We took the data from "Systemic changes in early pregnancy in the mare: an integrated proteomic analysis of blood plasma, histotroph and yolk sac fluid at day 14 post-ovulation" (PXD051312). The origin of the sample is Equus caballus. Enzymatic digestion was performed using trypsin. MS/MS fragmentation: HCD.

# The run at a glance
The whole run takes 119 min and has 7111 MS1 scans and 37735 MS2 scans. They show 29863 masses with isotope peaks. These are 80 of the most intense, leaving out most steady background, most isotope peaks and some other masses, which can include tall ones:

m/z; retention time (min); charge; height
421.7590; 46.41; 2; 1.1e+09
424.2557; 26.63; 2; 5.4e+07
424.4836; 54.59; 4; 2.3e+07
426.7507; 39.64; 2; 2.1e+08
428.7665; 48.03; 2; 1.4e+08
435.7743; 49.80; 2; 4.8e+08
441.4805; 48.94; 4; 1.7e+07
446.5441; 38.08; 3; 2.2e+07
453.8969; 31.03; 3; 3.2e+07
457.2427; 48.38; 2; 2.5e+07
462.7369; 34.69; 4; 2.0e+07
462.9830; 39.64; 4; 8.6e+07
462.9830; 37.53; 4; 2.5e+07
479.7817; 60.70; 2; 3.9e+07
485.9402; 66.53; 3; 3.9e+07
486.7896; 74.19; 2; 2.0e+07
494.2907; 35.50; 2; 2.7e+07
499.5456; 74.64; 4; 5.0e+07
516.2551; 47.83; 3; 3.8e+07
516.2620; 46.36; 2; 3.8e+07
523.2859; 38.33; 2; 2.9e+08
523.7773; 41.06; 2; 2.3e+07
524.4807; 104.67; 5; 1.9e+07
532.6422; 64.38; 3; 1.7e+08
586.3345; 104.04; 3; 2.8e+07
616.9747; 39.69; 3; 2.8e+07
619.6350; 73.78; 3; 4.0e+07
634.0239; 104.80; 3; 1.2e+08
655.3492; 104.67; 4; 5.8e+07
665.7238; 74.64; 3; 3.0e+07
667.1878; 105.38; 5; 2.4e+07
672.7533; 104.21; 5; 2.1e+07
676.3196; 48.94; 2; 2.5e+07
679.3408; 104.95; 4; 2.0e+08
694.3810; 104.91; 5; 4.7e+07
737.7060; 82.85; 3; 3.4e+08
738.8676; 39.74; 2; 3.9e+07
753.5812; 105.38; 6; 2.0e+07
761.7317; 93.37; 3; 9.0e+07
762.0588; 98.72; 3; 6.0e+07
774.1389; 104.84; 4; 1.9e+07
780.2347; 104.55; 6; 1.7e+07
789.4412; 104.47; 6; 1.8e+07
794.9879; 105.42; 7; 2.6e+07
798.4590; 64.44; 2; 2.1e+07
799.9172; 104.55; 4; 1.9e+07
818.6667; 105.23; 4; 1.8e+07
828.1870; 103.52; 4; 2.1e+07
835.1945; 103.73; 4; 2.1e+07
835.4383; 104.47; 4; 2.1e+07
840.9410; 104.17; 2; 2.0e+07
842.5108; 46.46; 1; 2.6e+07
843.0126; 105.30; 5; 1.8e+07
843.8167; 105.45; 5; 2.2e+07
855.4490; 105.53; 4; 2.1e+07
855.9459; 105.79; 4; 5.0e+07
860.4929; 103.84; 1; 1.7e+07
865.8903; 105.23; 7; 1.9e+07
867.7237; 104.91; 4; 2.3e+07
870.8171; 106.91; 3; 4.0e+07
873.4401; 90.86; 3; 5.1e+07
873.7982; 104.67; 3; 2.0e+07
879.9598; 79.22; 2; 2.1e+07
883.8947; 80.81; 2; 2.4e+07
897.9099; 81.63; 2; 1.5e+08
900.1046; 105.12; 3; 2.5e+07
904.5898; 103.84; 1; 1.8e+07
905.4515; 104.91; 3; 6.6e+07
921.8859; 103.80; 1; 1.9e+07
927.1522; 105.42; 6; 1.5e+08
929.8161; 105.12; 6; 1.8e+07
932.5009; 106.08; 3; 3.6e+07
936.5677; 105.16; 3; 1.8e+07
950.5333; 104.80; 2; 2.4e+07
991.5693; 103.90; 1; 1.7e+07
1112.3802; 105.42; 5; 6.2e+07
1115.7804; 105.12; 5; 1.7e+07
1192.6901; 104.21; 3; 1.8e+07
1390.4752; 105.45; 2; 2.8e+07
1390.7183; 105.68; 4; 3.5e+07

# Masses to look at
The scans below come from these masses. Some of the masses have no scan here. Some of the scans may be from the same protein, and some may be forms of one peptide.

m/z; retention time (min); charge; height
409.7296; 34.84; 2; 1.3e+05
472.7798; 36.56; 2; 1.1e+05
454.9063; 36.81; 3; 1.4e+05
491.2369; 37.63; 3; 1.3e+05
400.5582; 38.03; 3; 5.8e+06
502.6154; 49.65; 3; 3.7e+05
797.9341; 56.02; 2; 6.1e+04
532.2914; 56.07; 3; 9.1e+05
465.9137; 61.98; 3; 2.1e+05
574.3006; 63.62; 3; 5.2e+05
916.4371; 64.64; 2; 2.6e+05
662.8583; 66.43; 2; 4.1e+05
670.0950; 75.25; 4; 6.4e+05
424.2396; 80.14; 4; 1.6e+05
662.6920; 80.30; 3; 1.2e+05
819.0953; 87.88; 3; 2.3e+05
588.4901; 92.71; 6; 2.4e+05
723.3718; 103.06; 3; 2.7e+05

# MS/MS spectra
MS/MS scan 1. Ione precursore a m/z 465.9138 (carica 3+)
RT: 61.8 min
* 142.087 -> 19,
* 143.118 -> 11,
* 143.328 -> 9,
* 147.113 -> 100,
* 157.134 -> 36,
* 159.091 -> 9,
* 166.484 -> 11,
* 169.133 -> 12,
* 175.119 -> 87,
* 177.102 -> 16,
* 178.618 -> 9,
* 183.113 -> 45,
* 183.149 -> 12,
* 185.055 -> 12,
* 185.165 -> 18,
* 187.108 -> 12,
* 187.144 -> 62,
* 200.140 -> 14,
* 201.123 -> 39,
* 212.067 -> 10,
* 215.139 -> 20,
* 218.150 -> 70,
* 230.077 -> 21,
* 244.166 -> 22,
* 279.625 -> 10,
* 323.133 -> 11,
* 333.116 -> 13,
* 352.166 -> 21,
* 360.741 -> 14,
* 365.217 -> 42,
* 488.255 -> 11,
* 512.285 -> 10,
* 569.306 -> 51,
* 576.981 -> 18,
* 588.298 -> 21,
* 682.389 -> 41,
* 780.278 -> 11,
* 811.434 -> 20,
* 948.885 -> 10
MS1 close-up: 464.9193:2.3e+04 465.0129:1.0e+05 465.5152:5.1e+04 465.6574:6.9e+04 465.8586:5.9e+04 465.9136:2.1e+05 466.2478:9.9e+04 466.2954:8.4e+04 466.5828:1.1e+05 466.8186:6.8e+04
Ion assignments:
147.113 y1 +K
218.150 y2 +A
365.217 y3 +F
183.113 y3^2+
512.285 y4 +F
569.306 y5 +G
682.389 y6 +L
811.434 y7 +E
200.140 y2-H2O
201.123 a2
230.077 internal-DN
352.166 internal-GFF
Proposed sequence: LDNNKELGFFAK 99%
Source protein: isocitrate dehydrogenase (NADP(+)) (IDH1, A0A9L0TM63)

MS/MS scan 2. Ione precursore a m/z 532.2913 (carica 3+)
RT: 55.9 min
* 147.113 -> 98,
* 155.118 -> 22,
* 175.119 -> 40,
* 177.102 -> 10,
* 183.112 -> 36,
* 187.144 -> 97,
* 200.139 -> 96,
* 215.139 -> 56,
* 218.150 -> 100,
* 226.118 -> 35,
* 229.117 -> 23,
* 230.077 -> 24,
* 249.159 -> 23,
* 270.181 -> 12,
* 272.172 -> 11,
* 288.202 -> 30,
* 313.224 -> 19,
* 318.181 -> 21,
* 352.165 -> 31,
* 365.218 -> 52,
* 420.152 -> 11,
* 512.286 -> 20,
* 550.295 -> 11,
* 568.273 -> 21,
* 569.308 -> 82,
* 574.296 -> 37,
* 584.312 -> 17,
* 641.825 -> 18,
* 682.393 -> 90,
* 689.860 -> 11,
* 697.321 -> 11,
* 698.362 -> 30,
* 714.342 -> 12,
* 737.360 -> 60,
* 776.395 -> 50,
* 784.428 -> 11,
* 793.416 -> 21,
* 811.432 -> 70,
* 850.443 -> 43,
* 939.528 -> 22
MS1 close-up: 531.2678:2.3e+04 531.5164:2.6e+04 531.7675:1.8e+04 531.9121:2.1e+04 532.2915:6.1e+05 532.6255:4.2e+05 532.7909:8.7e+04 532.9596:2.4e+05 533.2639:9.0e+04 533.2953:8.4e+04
Relative to scan 1, the neutral mass is about 199.13 Da heavier. Recurring here: scan 1's y1, y2, y3, y3^2+, y4, y5, y6 and y7.
Ion assignments:
147.113 y1 +K
218.150 y2 +A
365.218 y3 +F
183.112 y3^2+
512.286 y4 +F
569.308 y5 +G
682.393 y6 +L
811.432 y7 +E
939.528 y8 +K
584.312 y10^2+ +NN
641.825 y11^2+ +D
698.362 y12^2+ +L
200.139 b2 +AK
313.224 b3 +L
784.428 b7
689.860 y12-NH3^2+
229.117 internal-LD
230.077 internal-DN
318.181 internal-LGF
352.165 internal-GFF
Proposed sequence: AKLDNNKELGFFAK 99%
Source protein: isocitrate dehydrogenase (NADP(+)) (IDH1, A0A9L0TM63)

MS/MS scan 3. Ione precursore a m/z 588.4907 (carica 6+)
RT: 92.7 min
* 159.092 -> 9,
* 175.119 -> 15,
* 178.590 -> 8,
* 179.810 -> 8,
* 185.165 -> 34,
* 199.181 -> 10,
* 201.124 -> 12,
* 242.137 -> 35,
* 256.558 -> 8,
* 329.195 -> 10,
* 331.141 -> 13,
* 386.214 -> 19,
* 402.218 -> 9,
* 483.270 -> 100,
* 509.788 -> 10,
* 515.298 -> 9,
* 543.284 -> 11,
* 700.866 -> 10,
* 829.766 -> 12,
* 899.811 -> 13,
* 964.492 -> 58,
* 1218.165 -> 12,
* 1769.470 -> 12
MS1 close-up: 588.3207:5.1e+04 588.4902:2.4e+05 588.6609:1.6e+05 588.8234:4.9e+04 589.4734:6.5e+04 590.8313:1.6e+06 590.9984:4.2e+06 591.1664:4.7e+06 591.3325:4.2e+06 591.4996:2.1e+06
Ion assignments:
175.119 y1 +R
329.195 y3 +PG
386.214 y4 +G
483.270 y5 +P
242.137 y5^2+
543.284 b5
899.811 b24^3+
185.165 a2
515.298 a5
331.141 internal-SGW
159.092 imm. W
Proposed sequence: LVSGWVKPIIIGRHAYGDQYRATDFVVPGPGR at M+1 60% or something else 40%
Source protein: isocitrate dehydrogenase (NADP(+)) (IDH1, A0A9L0TM63), if the peptide is right

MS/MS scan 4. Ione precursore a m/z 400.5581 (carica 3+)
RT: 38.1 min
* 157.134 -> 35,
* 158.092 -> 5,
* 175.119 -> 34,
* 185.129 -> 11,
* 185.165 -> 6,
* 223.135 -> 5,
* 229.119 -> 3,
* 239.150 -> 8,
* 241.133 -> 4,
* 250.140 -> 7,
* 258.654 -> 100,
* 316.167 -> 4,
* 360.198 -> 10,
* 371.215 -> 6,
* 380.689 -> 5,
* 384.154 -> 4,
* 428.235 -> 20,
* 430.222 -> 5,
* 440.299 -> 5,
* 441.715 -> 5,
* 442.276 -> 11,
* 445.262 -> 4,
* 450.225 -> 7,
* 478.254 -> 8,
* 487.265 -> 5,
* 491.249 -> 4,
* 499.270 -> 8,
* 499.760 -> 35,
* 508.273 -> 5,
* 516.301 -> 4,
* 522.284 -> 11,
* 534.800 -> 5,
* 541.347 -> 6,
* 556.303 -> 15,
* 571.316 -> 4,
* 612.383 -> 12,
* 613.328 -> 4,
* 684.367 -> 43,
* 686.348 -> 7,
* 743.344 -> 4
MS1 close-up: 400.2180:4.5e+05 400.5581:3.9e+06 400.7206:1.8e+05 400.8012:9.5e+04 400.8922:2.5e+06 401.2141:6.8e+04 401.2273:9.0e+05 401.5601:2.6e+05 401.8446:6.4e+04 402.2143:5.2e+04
Ion assignments:
175.119 y1 +R
522.284 y10^2+
442.276 b4
158.092 y1-NH3
371.215 y3-NH3
239.150 b2-NH3
Proposed sequence: RVSVASDPGRR 45% or something else 55%
Source protein: Unc-79 homolog, NALCN channel complex subunit (UNC79, F6ZA14), if the peptide is right

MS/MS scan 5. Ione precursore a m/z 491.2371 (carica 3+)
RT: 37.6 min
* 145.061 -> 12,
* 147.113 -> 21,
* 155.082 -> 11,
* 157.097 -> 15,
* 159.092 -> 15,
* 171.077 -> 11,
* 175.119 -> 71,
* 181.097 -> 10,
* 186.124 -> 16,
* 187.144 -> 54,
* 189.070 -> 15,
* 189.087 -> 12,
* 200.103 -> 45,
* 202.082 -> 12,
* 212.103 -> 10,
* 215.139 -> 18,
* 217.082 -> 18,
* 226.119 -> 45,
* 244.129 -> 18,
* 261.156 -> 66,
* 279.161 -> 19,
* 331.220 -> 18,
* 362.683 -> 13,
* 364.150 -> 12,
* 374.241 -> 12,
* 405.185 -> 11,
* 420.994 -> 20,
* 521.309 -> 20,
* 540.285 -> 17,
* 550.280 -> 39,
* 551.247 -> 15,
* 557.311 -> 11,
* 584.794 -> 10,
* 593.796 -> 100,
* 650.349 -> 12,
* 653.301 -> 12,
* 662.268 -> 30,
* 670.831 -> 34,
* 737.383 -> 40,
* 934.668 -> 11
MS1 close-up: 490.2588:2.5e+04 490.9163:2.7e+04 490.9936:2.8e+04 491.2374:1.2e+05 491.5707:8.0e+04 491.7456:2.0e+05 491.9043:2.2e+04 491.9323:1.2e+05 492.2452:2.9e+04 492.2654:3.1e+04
Ion assignments:
175.119 y1 +R
331.220 y2 +R
557.311 y4 +PE
279.161 y4^2+
550.280 y10^2+
593.796 y11^2+ +S
670.831 y13^2+ +GP
189.070 b2 +MG
540.285 y4-NH3
584.794 y11-H2O^2+
202.082 internal-SGG
Proposed sequence: MGPSGGEGLEPERR 99%
Source protein: LIM and SH3 domain protein 1 (LASP1, A0A3Q2HWA0)

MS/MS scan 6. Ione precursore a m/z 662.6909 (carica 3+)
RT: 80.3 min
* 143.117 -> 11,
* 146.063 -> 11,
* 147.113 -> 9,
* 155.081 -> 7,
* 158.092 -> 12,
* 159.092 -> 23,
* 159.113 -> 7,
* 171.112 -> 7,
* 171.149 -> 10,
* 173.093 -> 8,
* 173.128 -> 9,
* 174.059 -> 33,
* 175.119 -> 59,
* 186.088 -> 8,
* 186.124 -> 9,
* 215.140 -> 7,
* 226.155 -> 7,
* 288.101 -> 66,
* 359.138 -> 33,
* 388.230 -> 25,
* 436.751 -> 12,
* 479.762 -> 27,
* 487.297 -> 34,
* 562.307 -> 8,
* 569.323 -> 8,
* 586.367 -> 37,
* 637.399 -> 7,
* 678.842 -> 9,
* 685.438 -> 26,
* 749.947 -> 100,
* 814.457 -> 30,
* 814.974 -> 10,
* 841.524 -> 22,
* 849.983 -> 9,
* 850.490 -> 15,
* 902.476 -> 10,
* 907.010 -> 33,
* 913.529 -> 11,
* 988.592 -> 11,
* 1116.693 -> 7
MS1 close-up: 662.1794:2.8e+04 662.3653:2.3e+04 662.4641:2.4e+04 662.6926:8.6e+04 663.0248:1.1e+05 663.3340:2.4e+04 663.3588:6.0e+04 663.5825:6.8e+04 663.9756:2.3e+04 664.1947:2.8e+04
Ion assignments:
175.119 y1 +R
388.230 y4 +GVG
487.297 y5 +V
586.367 y6 +V
685.438 y7 +V
841.524 y9 +GV
988.592 y10 +F
1116.693 y11 +K
749.947 y14^2+ +PER
814.457 y15^2+ +E
849.983 y16^2+ +A
907.010 y17^2+ +N
174.059 b1 +[+42.0106]-M
288.101 b2 +N
359.138 b3 +A
158.092 y1-NH3
146.063 a1
186.088 internal-NA
850.490 y16^2+ iso1
Proposed sequence: [+42.0106]-MNAEPERKFGVVVVGVGR 99%
Source protein: Biliverdin reductase A (BLVRA, A0A9L0T5K6)

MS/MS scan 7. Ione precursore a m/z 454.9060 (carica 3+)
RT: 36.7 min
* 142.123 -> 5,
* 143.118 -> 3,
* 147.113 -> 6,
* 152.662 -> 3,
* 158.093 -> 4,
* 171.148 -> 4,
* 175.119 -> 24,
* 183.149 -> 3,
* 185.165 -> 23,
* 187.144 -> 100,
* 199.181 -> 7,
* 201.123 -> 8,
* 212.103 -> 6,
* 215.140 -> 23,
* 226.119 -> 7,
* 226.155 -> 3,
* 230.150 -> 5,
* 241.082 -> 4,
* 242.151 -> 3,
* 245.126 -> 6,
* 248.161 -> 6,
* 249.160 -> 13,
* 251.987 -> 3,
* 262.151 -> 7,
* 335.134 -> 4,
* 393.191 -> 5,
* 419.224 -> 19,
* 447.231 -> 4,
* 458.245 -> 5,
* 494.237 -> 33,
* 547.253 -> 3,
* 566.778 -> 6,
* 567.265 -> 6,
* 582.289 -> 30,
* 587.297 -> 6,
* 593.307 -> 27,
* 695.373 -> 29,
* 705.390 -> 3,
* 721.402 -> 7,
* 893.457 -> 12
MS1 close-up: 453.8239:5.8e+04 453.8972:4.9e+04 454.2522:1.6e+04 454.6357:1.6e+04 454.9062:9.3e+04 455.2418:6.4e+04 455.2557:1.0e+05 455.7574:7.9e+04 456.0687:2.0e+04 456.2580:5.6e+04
Ion assignments:
175.119 y1 +R
262.151 y2 +S
393.191 y3 +M
494.237 y4 +T
593.307 y5 +V
721.402 y6 +K
893.457 y8 +GD
447.231 y8^2+
158.093 y1-NH3
245.126 y2-NH3
566.778 y10-H2O^2+
567.265 y10-NH3^2+
185.165 a2
Proposed sequence: VLQEGDKVTMSR 99%
Source protein: Glutathione hydrolase (F7DXY0)

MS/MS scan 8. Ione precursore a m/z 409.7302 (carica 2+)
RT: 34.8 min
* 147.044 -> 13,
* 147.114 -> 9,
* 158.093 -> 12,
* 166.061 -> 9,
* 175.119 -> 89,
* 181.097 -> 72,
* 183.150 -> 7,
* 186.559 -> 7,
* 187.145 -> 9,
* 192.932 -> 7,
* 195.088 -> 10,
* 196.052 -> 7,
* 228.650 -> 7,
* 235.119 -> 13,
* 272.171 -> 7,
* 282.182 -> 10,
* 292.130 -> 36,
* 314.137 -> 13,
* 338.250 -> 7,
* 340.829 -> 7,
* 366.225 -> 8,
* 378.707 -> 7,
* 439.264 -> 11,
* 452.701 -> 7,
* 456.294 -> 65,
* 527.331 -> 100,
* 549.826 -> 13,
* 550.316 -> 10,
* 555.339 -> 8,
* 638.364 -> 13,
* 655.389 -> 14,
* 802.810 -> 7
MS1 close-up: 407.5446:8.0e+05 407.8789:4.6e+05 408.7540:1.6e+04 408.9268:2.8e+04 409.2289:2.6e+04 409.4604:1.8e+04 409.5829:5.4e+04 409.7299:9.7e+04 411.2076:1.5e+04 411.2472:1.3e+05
Ion assignments:
175.119 y1 +R
456.294 y4 +PLA
228.650 y4^2+
527.331 y5 +A
655.389 y6 +Q
292.130 b2 +YQ
158.093 y1-NH3
439.264 y4-NH3
638.364 y6-NH3
282.182 internal-APL
Proposed sequence: YQAPLAR 98%
Source protein: Opioid growth factor receptor (OGFR, A0A9L0R2K2)

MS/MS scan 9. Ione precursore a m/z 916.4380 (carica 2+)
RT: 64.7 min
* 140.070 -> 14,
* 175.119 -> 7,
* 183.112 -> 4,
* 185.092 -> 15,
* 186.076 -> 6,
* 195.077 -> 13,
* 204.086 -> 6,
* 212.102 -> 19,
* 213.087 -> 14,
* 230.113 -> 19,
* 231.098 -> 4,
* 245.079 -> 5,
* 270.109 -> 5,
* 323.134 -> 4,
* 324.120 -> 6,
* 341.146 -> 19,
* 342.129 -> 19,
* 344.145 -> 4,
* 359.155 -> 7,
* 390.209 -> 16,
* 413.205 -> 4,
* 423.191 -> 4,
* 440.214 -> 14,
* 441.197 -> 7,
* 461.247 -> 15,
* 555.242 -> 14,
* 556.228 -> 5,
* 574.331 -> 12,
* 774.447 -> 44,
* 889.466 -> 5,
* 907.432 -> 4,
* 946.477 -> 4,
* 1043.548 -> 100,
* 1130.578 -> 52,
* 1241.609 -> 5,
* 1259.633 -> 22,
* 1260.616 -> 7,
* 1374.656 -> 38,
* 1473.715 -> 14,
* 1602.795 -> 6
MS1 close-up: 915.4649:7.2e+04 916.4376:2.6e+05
Ion assignments:
175.119 y1 +R
390.209 y4 +SGA
461.247 y5 +A
574.331 y6 +L
774.447 y8 +SL
889.466 y9 +D
1043.548 y11 +PG
1130.578 y12 +S
1374.656 y14 +DE
1473.715 y15 +V
230.113 b2 +QT
359.155 b3 +E
1241.609 y13-H2O
212.102 b2-H2O
213.087 b2-NH3
341.146 b3-H2O
342.129 b3-NH3
440.214 b4-H2O
441.197 b4-NH3
555.242 b5-H2O
556.228 b5-NH3
907.432 p-H2O^2+
185.092 internal-SP
231.098 internal-TE
270.109 internal-PGD
344.145 internal-EVD
Proposed sequence: QTEVDESPGDSLLASGAR 99%
Source protein: Opioid growth factor receptor (OGFR, A0A9L0R2K2)

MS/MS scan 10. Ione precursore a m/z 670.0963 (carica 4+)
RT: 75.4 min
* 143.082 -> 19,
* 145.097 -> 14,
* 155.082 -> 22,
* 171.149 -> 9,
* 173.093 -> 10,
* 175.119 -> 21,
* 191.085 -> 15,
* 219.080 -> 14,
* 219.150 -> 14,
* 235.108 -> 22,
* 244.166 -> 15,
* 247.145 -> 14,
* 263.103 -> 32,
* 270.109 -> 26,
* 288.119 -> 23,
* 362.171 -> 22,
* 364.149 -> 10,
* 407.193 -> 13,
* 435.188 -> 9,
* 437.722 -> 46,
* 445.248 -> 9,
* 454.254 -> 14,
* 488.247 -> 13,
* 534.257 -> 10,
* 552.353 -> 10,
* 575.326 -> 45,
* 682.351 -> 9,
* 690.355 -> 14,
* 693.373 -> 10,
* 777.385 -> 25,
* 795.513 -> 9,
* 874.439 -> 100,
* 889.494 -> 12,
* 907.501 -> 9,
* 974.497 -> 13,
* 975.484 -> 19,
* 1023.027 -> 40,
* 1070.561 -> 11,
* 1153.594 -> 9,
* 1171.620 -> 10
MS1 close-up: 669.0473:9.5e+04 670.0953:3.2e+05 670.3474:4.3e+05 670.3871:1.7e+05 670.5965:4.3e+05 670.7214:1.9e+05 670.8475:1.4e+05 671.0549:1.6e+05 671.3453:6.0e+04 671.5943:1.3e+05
Ion assignments:
175.119 y1 +R
575.326 y5
690.355 y6 +D
777.385 y7 +S
874.439 y8 +P
437.722 y8^2+
975.484 y9 +T
488.247 y9^2+
974.497 y18^2+
1023.027 y19^2+ +P
682.351 y19^3+
173.093 b2 +AT
288.119 b3 +D
435.188 b4 +F
534.257 b5 +V
155.082 b2-H2O
270.109 b3-H2O
145.097 a2
407.193 a4
219.150 internal-FV-CO
235.108 internal-DF-CO
247.145 internal-FV
263.103 internal-DF
362.171 internal-DFV
364.149 internal-TDF
Proposed sequence: ATDFVVPGPGRVEITYTPSDGSQKR 99%
Source protein: isocitrate dehydrogenase (NADP(+)) (IDH1, A0A9L0TM63)

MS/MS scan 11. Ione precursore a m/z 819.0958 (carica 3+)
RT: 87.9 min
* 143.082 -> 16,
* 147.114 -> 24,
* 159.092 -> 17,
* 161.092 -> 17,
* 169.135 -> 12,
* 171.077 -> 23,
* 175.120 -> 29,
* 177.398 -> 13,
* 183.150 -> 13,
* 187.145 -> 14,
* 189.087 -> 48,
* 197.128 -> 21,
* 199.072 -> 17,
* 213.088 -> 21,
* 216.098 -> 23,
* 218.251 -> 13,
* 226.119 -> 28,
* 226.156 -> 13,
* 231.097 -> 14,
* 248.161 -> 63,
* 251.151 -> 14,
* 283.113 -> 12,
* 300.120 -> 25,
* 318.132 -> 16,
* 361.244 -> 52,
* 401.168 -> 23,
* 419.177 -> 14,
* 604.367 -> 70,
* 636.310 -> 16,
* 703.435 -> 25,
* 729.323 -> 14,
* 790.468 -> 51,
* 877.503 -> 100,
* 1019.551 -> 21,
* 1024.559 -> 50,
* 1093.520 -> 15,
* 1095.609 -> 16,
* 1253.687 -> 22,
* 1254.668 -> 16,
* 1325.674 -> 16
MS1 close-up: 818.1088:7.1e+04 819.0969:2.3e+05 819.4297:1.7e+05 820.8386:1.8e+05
Ion assignments:
147.114 y1 +K
248.161 y2 +T
361.244 y3 +I
604.367 y6 +GSV
703.435 y7 +V
790.468 y8 +S
877.503 y9 +S
1024.559 y10 +F
1095.609 y11 +A
1253.687 y13 +SA
189.087 b2 +TS
318.132 b3 +E
419.177 b4 +T
171.077 b2-H2O
300.120 b3-H2O
401.168 b4-H2O
636.310 b13-H2O^2+
161.092 a2
143.082 internal-AA
213.088 internal-ET-H2O
216.098 internal-SQ
231.097 internal-ET
Proposed sequence: TSETLSQAGQKASAAFSSVGSVITK 99%
Source protein: Tumor protein D52 (LOC111767503, A0A9L0RBM9)

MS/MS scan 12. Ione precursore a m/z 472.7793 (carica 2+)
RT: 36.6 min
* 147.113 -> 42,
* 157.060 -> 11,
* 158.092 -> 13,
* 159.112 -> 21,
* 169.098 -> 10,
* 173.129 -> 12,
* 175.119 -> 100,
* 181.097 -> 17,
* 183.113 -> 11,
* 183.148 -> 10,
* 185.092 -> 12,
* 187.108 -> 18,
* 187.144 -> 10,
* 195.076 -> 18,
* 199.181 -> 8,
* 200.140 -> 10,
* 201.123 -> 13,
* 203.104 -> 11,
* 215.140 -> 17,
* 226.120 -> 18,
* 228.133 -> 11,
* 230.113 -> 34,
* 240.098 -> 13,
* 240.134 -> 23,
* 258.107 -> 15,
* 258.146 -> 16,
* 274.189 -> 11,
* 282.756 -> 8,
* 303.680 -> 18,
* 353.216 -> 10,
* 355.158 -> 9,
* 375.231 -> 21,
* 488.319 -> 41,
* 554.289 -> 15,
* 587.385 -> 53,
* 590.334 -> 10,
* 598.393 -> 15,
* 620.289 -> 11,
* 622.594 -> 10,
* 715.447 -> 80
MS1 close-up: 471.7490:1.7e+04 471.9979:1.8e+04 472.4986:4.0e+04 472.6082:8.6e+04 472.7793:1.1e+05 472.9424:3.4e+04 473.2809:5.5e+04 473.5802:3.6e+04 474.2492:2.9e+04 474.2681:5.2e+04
Ion assignments:
175.119 y1 +R
274.189 y2 +V
375.231 y3 +T
488.319 y4 +I
587.385 y5 +V
715.447 y6 +Q
230.113 b2 +TQ
158.092 y1-NH3
173.129 internal-TV-CO
183.113 internal-TV-H2O
187.144 internal-IT-CO
200.140 internal-QV-CO
201.123 internal-TV
215.140 internal-IT
228.133 internal-QV
Proposed sequence: TQQVITVR 99%
Source protein: Putative equine mast cell protease-1 (Q70T74)

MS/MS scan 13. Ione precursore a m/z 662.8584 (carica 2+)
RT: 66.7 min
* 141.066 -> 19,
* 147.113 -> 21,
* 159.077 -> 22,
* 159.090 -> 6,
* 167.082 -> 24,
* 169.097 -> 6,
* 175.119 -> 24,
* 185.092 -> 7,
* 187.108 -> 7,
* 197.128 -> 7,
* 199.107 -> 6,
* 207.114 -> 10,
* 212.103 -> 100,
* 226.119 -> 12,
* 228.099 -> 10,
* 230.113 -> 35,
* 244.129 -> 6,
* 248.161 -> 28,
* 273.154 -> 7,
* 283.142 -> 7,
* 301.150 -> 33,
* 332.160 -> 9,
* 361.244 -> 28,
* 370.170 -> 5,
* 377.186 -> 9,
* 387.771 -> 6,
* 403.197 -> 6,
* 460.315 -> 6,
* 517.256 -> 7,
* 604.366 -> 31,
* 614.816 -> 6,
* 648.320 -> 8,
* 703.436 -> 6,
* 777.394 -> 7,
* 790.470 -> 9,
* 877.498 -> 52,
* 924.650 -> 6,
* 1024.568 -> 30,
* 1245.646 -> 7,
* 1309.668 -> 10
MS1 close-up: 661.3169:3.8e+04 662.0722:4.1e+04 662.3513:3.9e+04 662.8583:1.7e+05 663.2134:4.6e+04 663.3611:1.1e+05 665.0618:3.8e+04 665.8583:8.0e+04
Relative to scan 11, the neutral mass is about 1130.56 Da lighter. Recurring here: scan 11's y1, y2, y3, y6, y7, y8, y9 and y10.
Ion assignments:
147.113 y1 +K
248.161 y2 +T
361.244 y3 +I
460.315 y4 +V
604.366 y6 +GS
703.436 y7 +V
790.470 y8 +S
877.498 y9 +S
1024.568 y10 +F
159.077 b2 +AS
230.113 b3 +A
301.150 b4 +A
141.066 b2-H2O
212.103 b3-H2O
283.142 b4-H2O
273.154 a4
169.097 internal-SV-H2O
187.108 internal-SV
226.119 internal-SVG-H2O
244.129 internal-SVG
Proposed sequence: ASAAFSSVGSVITK 99%
Source protein: Tumor protein D52 (LOC111767503, A0A9L0RBM9)

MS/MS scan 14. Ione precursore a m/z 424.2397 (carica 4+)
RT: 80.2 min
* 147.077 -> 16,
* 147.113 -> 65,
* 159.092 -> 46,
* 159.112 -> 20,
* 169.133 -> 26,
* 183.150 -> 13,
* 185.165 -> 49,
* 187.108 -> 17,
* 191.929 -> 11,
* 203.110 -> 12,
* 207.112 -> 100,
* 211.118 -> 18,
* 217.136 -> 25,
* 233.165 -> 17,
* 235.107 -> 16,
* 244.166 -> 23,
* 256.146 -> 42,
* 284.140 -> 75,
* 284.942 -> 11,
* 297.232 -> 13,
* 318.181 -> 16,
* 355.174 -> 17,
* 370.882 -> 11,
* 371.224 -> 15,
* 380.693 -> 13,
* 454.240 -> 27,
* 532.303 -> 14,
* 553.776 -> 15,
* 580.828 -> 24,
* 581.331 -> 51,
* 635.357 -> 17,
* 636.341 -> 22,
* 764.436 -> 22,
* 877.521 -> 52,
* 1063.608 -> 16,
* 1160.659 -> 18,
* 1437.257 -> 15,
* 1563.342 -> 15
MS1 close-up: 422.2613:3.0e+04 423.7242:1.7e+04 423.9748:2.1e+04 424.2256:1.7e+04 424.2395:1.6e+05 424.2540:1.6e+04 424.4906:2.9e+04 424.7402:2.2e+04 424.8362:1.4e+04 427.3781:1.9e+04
Ion assignments:
147.113 y1 +K
636.341 y5
764.436 y6 +K
877.521 y7 +I
1063.608 y8 +W
532.303 y8^2+
1160.659 y9 +P
580.828 y9^2+
187.108 b2 +VS
159.112 a2
159.092 imm. W
Proposed sequence: VSSFLPWIKETMKK 99%
Source protein: a variant or close relative of Putative equine mast cell protease-1 (Q70T74)

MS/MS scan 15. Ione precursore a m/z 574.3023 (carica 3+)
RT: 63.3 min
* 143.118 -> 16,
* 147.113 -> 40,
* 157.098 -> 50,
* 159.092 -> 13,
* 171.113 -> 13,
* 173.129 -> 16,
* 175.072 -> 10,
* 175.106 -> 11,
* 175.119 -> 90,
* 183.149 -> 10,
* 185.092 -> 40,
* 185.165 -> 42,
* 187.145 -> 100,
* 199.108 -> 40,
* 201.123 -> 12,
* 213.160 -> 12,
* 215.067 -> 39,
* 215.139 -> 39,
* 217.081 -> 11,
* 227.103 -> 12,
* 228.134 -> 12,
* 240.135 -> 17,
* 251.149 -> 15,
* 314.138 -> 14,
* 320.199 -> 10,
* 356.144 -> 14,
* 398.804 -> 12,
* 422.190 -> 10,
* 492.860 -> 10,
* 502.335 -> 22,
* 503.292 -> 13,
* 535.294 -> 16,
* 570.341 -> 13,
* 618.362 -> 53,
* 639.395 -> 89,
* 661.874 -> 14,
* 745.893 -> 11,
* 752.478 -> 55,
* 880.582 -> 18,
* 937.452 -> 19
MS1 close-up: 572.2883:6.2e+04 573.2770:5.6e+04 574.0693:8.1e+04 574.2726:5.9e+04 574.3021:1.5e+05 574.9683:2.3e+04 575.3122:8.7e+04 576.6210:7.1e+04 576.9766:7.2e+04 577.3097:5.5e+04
Ion assignments:
175.119 y1 +R
502.335 y4 +LIT
639.395 y5 +H
320.199 y5^2+
752.478 y6 +L
880.582 y7 +K
618.362 y10^2+ +PEE
661.874 y11^2+ +S
215.067 b2 +[+42.0106]-GD
356.144 internal-PEE
Proposed sequence: [+42.0106]-GDSPSPEEKLHLITR 99%
Source protein: Tyrosine--tRNA ligase (YARS1, F6S9J8)

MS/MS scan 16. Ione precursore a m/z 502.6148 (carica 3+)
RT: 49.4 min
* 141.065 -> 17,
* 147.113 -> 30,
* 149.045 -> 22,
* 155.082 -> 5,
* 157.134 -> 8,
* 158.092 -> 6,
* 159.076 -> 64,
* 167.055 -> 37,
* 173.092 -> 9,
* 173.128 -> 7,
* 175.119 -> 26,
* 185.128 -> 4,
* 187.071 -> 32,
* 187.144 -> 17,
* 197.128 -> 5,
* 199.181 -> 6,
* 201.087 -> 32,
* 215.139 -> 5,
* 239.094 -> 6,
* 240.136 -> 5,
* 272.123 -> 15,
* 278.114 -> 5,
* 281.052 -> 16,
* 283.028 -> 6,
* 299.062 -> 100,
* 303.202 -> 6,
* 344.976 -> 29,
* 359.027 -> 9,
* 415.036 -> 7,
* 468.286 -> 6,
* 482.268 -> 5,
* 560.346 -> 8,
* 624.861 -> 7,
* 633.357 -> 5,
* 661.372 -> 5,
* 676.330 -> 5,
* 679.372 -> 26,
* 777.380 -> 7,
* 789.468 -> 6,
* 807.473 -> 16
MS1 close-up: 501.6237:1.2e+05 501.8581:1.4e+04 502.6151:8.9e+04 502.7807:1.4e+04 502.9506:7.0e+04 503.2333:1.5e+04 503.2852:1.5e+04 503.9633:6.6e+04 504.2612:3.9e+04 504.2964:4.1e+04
Ion assignments:
147.113 y1 +K
303.202 y3 +GV
679.372 y6 +YNV
807.473 y7 +K
468.286 y8^2+ +K
560.346 y10^2+ +AI
624.861 y11^2+ +E
187.071 b2 +DA
159.076 a2
272.123 internal-AAE
Proposed sequence: DAAEAIKKYNVGVK 99%
Source protein: isocitrate dehydrogenase (NADP(+)) (IDH1, A0A9L0TM63)

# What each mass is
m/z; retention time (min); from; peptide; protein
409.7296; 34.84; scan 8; YQAPLAR; OGFR
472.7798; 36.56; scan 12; TQQVITVR; Putative equine mast cell protease-1 (Q70T74)
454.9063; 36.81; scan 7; VLQEGDKVTMSR; Glutathione hydrolase (F7DXY0)
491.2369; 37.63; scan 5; MGPSGGEGLEPERR; LASP1
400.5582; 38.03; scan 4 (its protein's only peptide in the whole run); RVSVASDPGRR (only a guess); UNC79, if the peptide is right (rests on one peptide)
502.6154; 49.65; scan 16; DAAEAIKKYNVGVK; IDH1
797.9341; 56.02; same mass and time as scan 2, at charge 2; AKLDNNKELGFFAK; IDH1
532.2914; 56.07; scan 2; AKLDNNKELGFFAK; IDH1
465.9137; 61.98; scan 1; LDNNKELGFFAK; IDH1
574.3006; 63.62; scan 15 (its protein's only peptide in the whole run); [+42.0106]-GDSPSPEEKLHLITR; YARS1 (rests on one peptide)
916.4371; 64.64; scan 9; QTEVDESPGDSLLASGAR; OGFR
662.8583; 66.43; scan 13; ASAAFSSVGSVITK; Tumor protein D52 (A0A9L0RBM9)
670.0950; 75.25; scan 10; ATDFVVPGPGRVEITYTPSDGSQKR; IDH1
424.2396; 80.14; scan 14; VSSFLPWIKETMKK; a variant or close relative of Putative equine mast cell protease-1 (Q70T74)
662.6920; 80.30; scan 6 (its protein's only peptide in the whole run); [+42.0106]-MNAEPERKFGVVVVGVGR; BLVRA (rests on one peptide)
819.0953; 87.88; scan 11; TSETLSQAGQKASAAFSSVGSVITK; Tumor protein D52 (A0A9L0RBM9)
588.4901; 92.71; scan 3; LVSGWVKPIIIGRHAYGDQYRATDFVVPGPGR at M+1 (uncertain); IDH1, if the peptide is right
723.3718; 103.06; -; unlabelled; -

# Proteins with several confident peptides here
- Scans 1, 2, 10 and 16: 4 peptides of isocitrate dehydrogenase (NADP(+)) (IDH1, A0A9L0TM63). These scans cover residues 286-299, 368-392 and 571-584 of its 641 residues. Scan 3 may belong here too.
- Scans 8 and 9: 2 peptides of Opioid growth factor receptor (OGFR, A0A9L0R2K2). These scans cover residues 281-287 and 364-381 of its 605 residues.
- Scans 11 and 13: 2 peptides of Tumor protein D52 (LOC111767503, A0A9L0RBM9). These scans cover residues 161-185 of its 246 residues.
- Scans 12 and 14: 2 peptides of Putative equine mast cell protease-1 (Q70T74) or of its close relatives.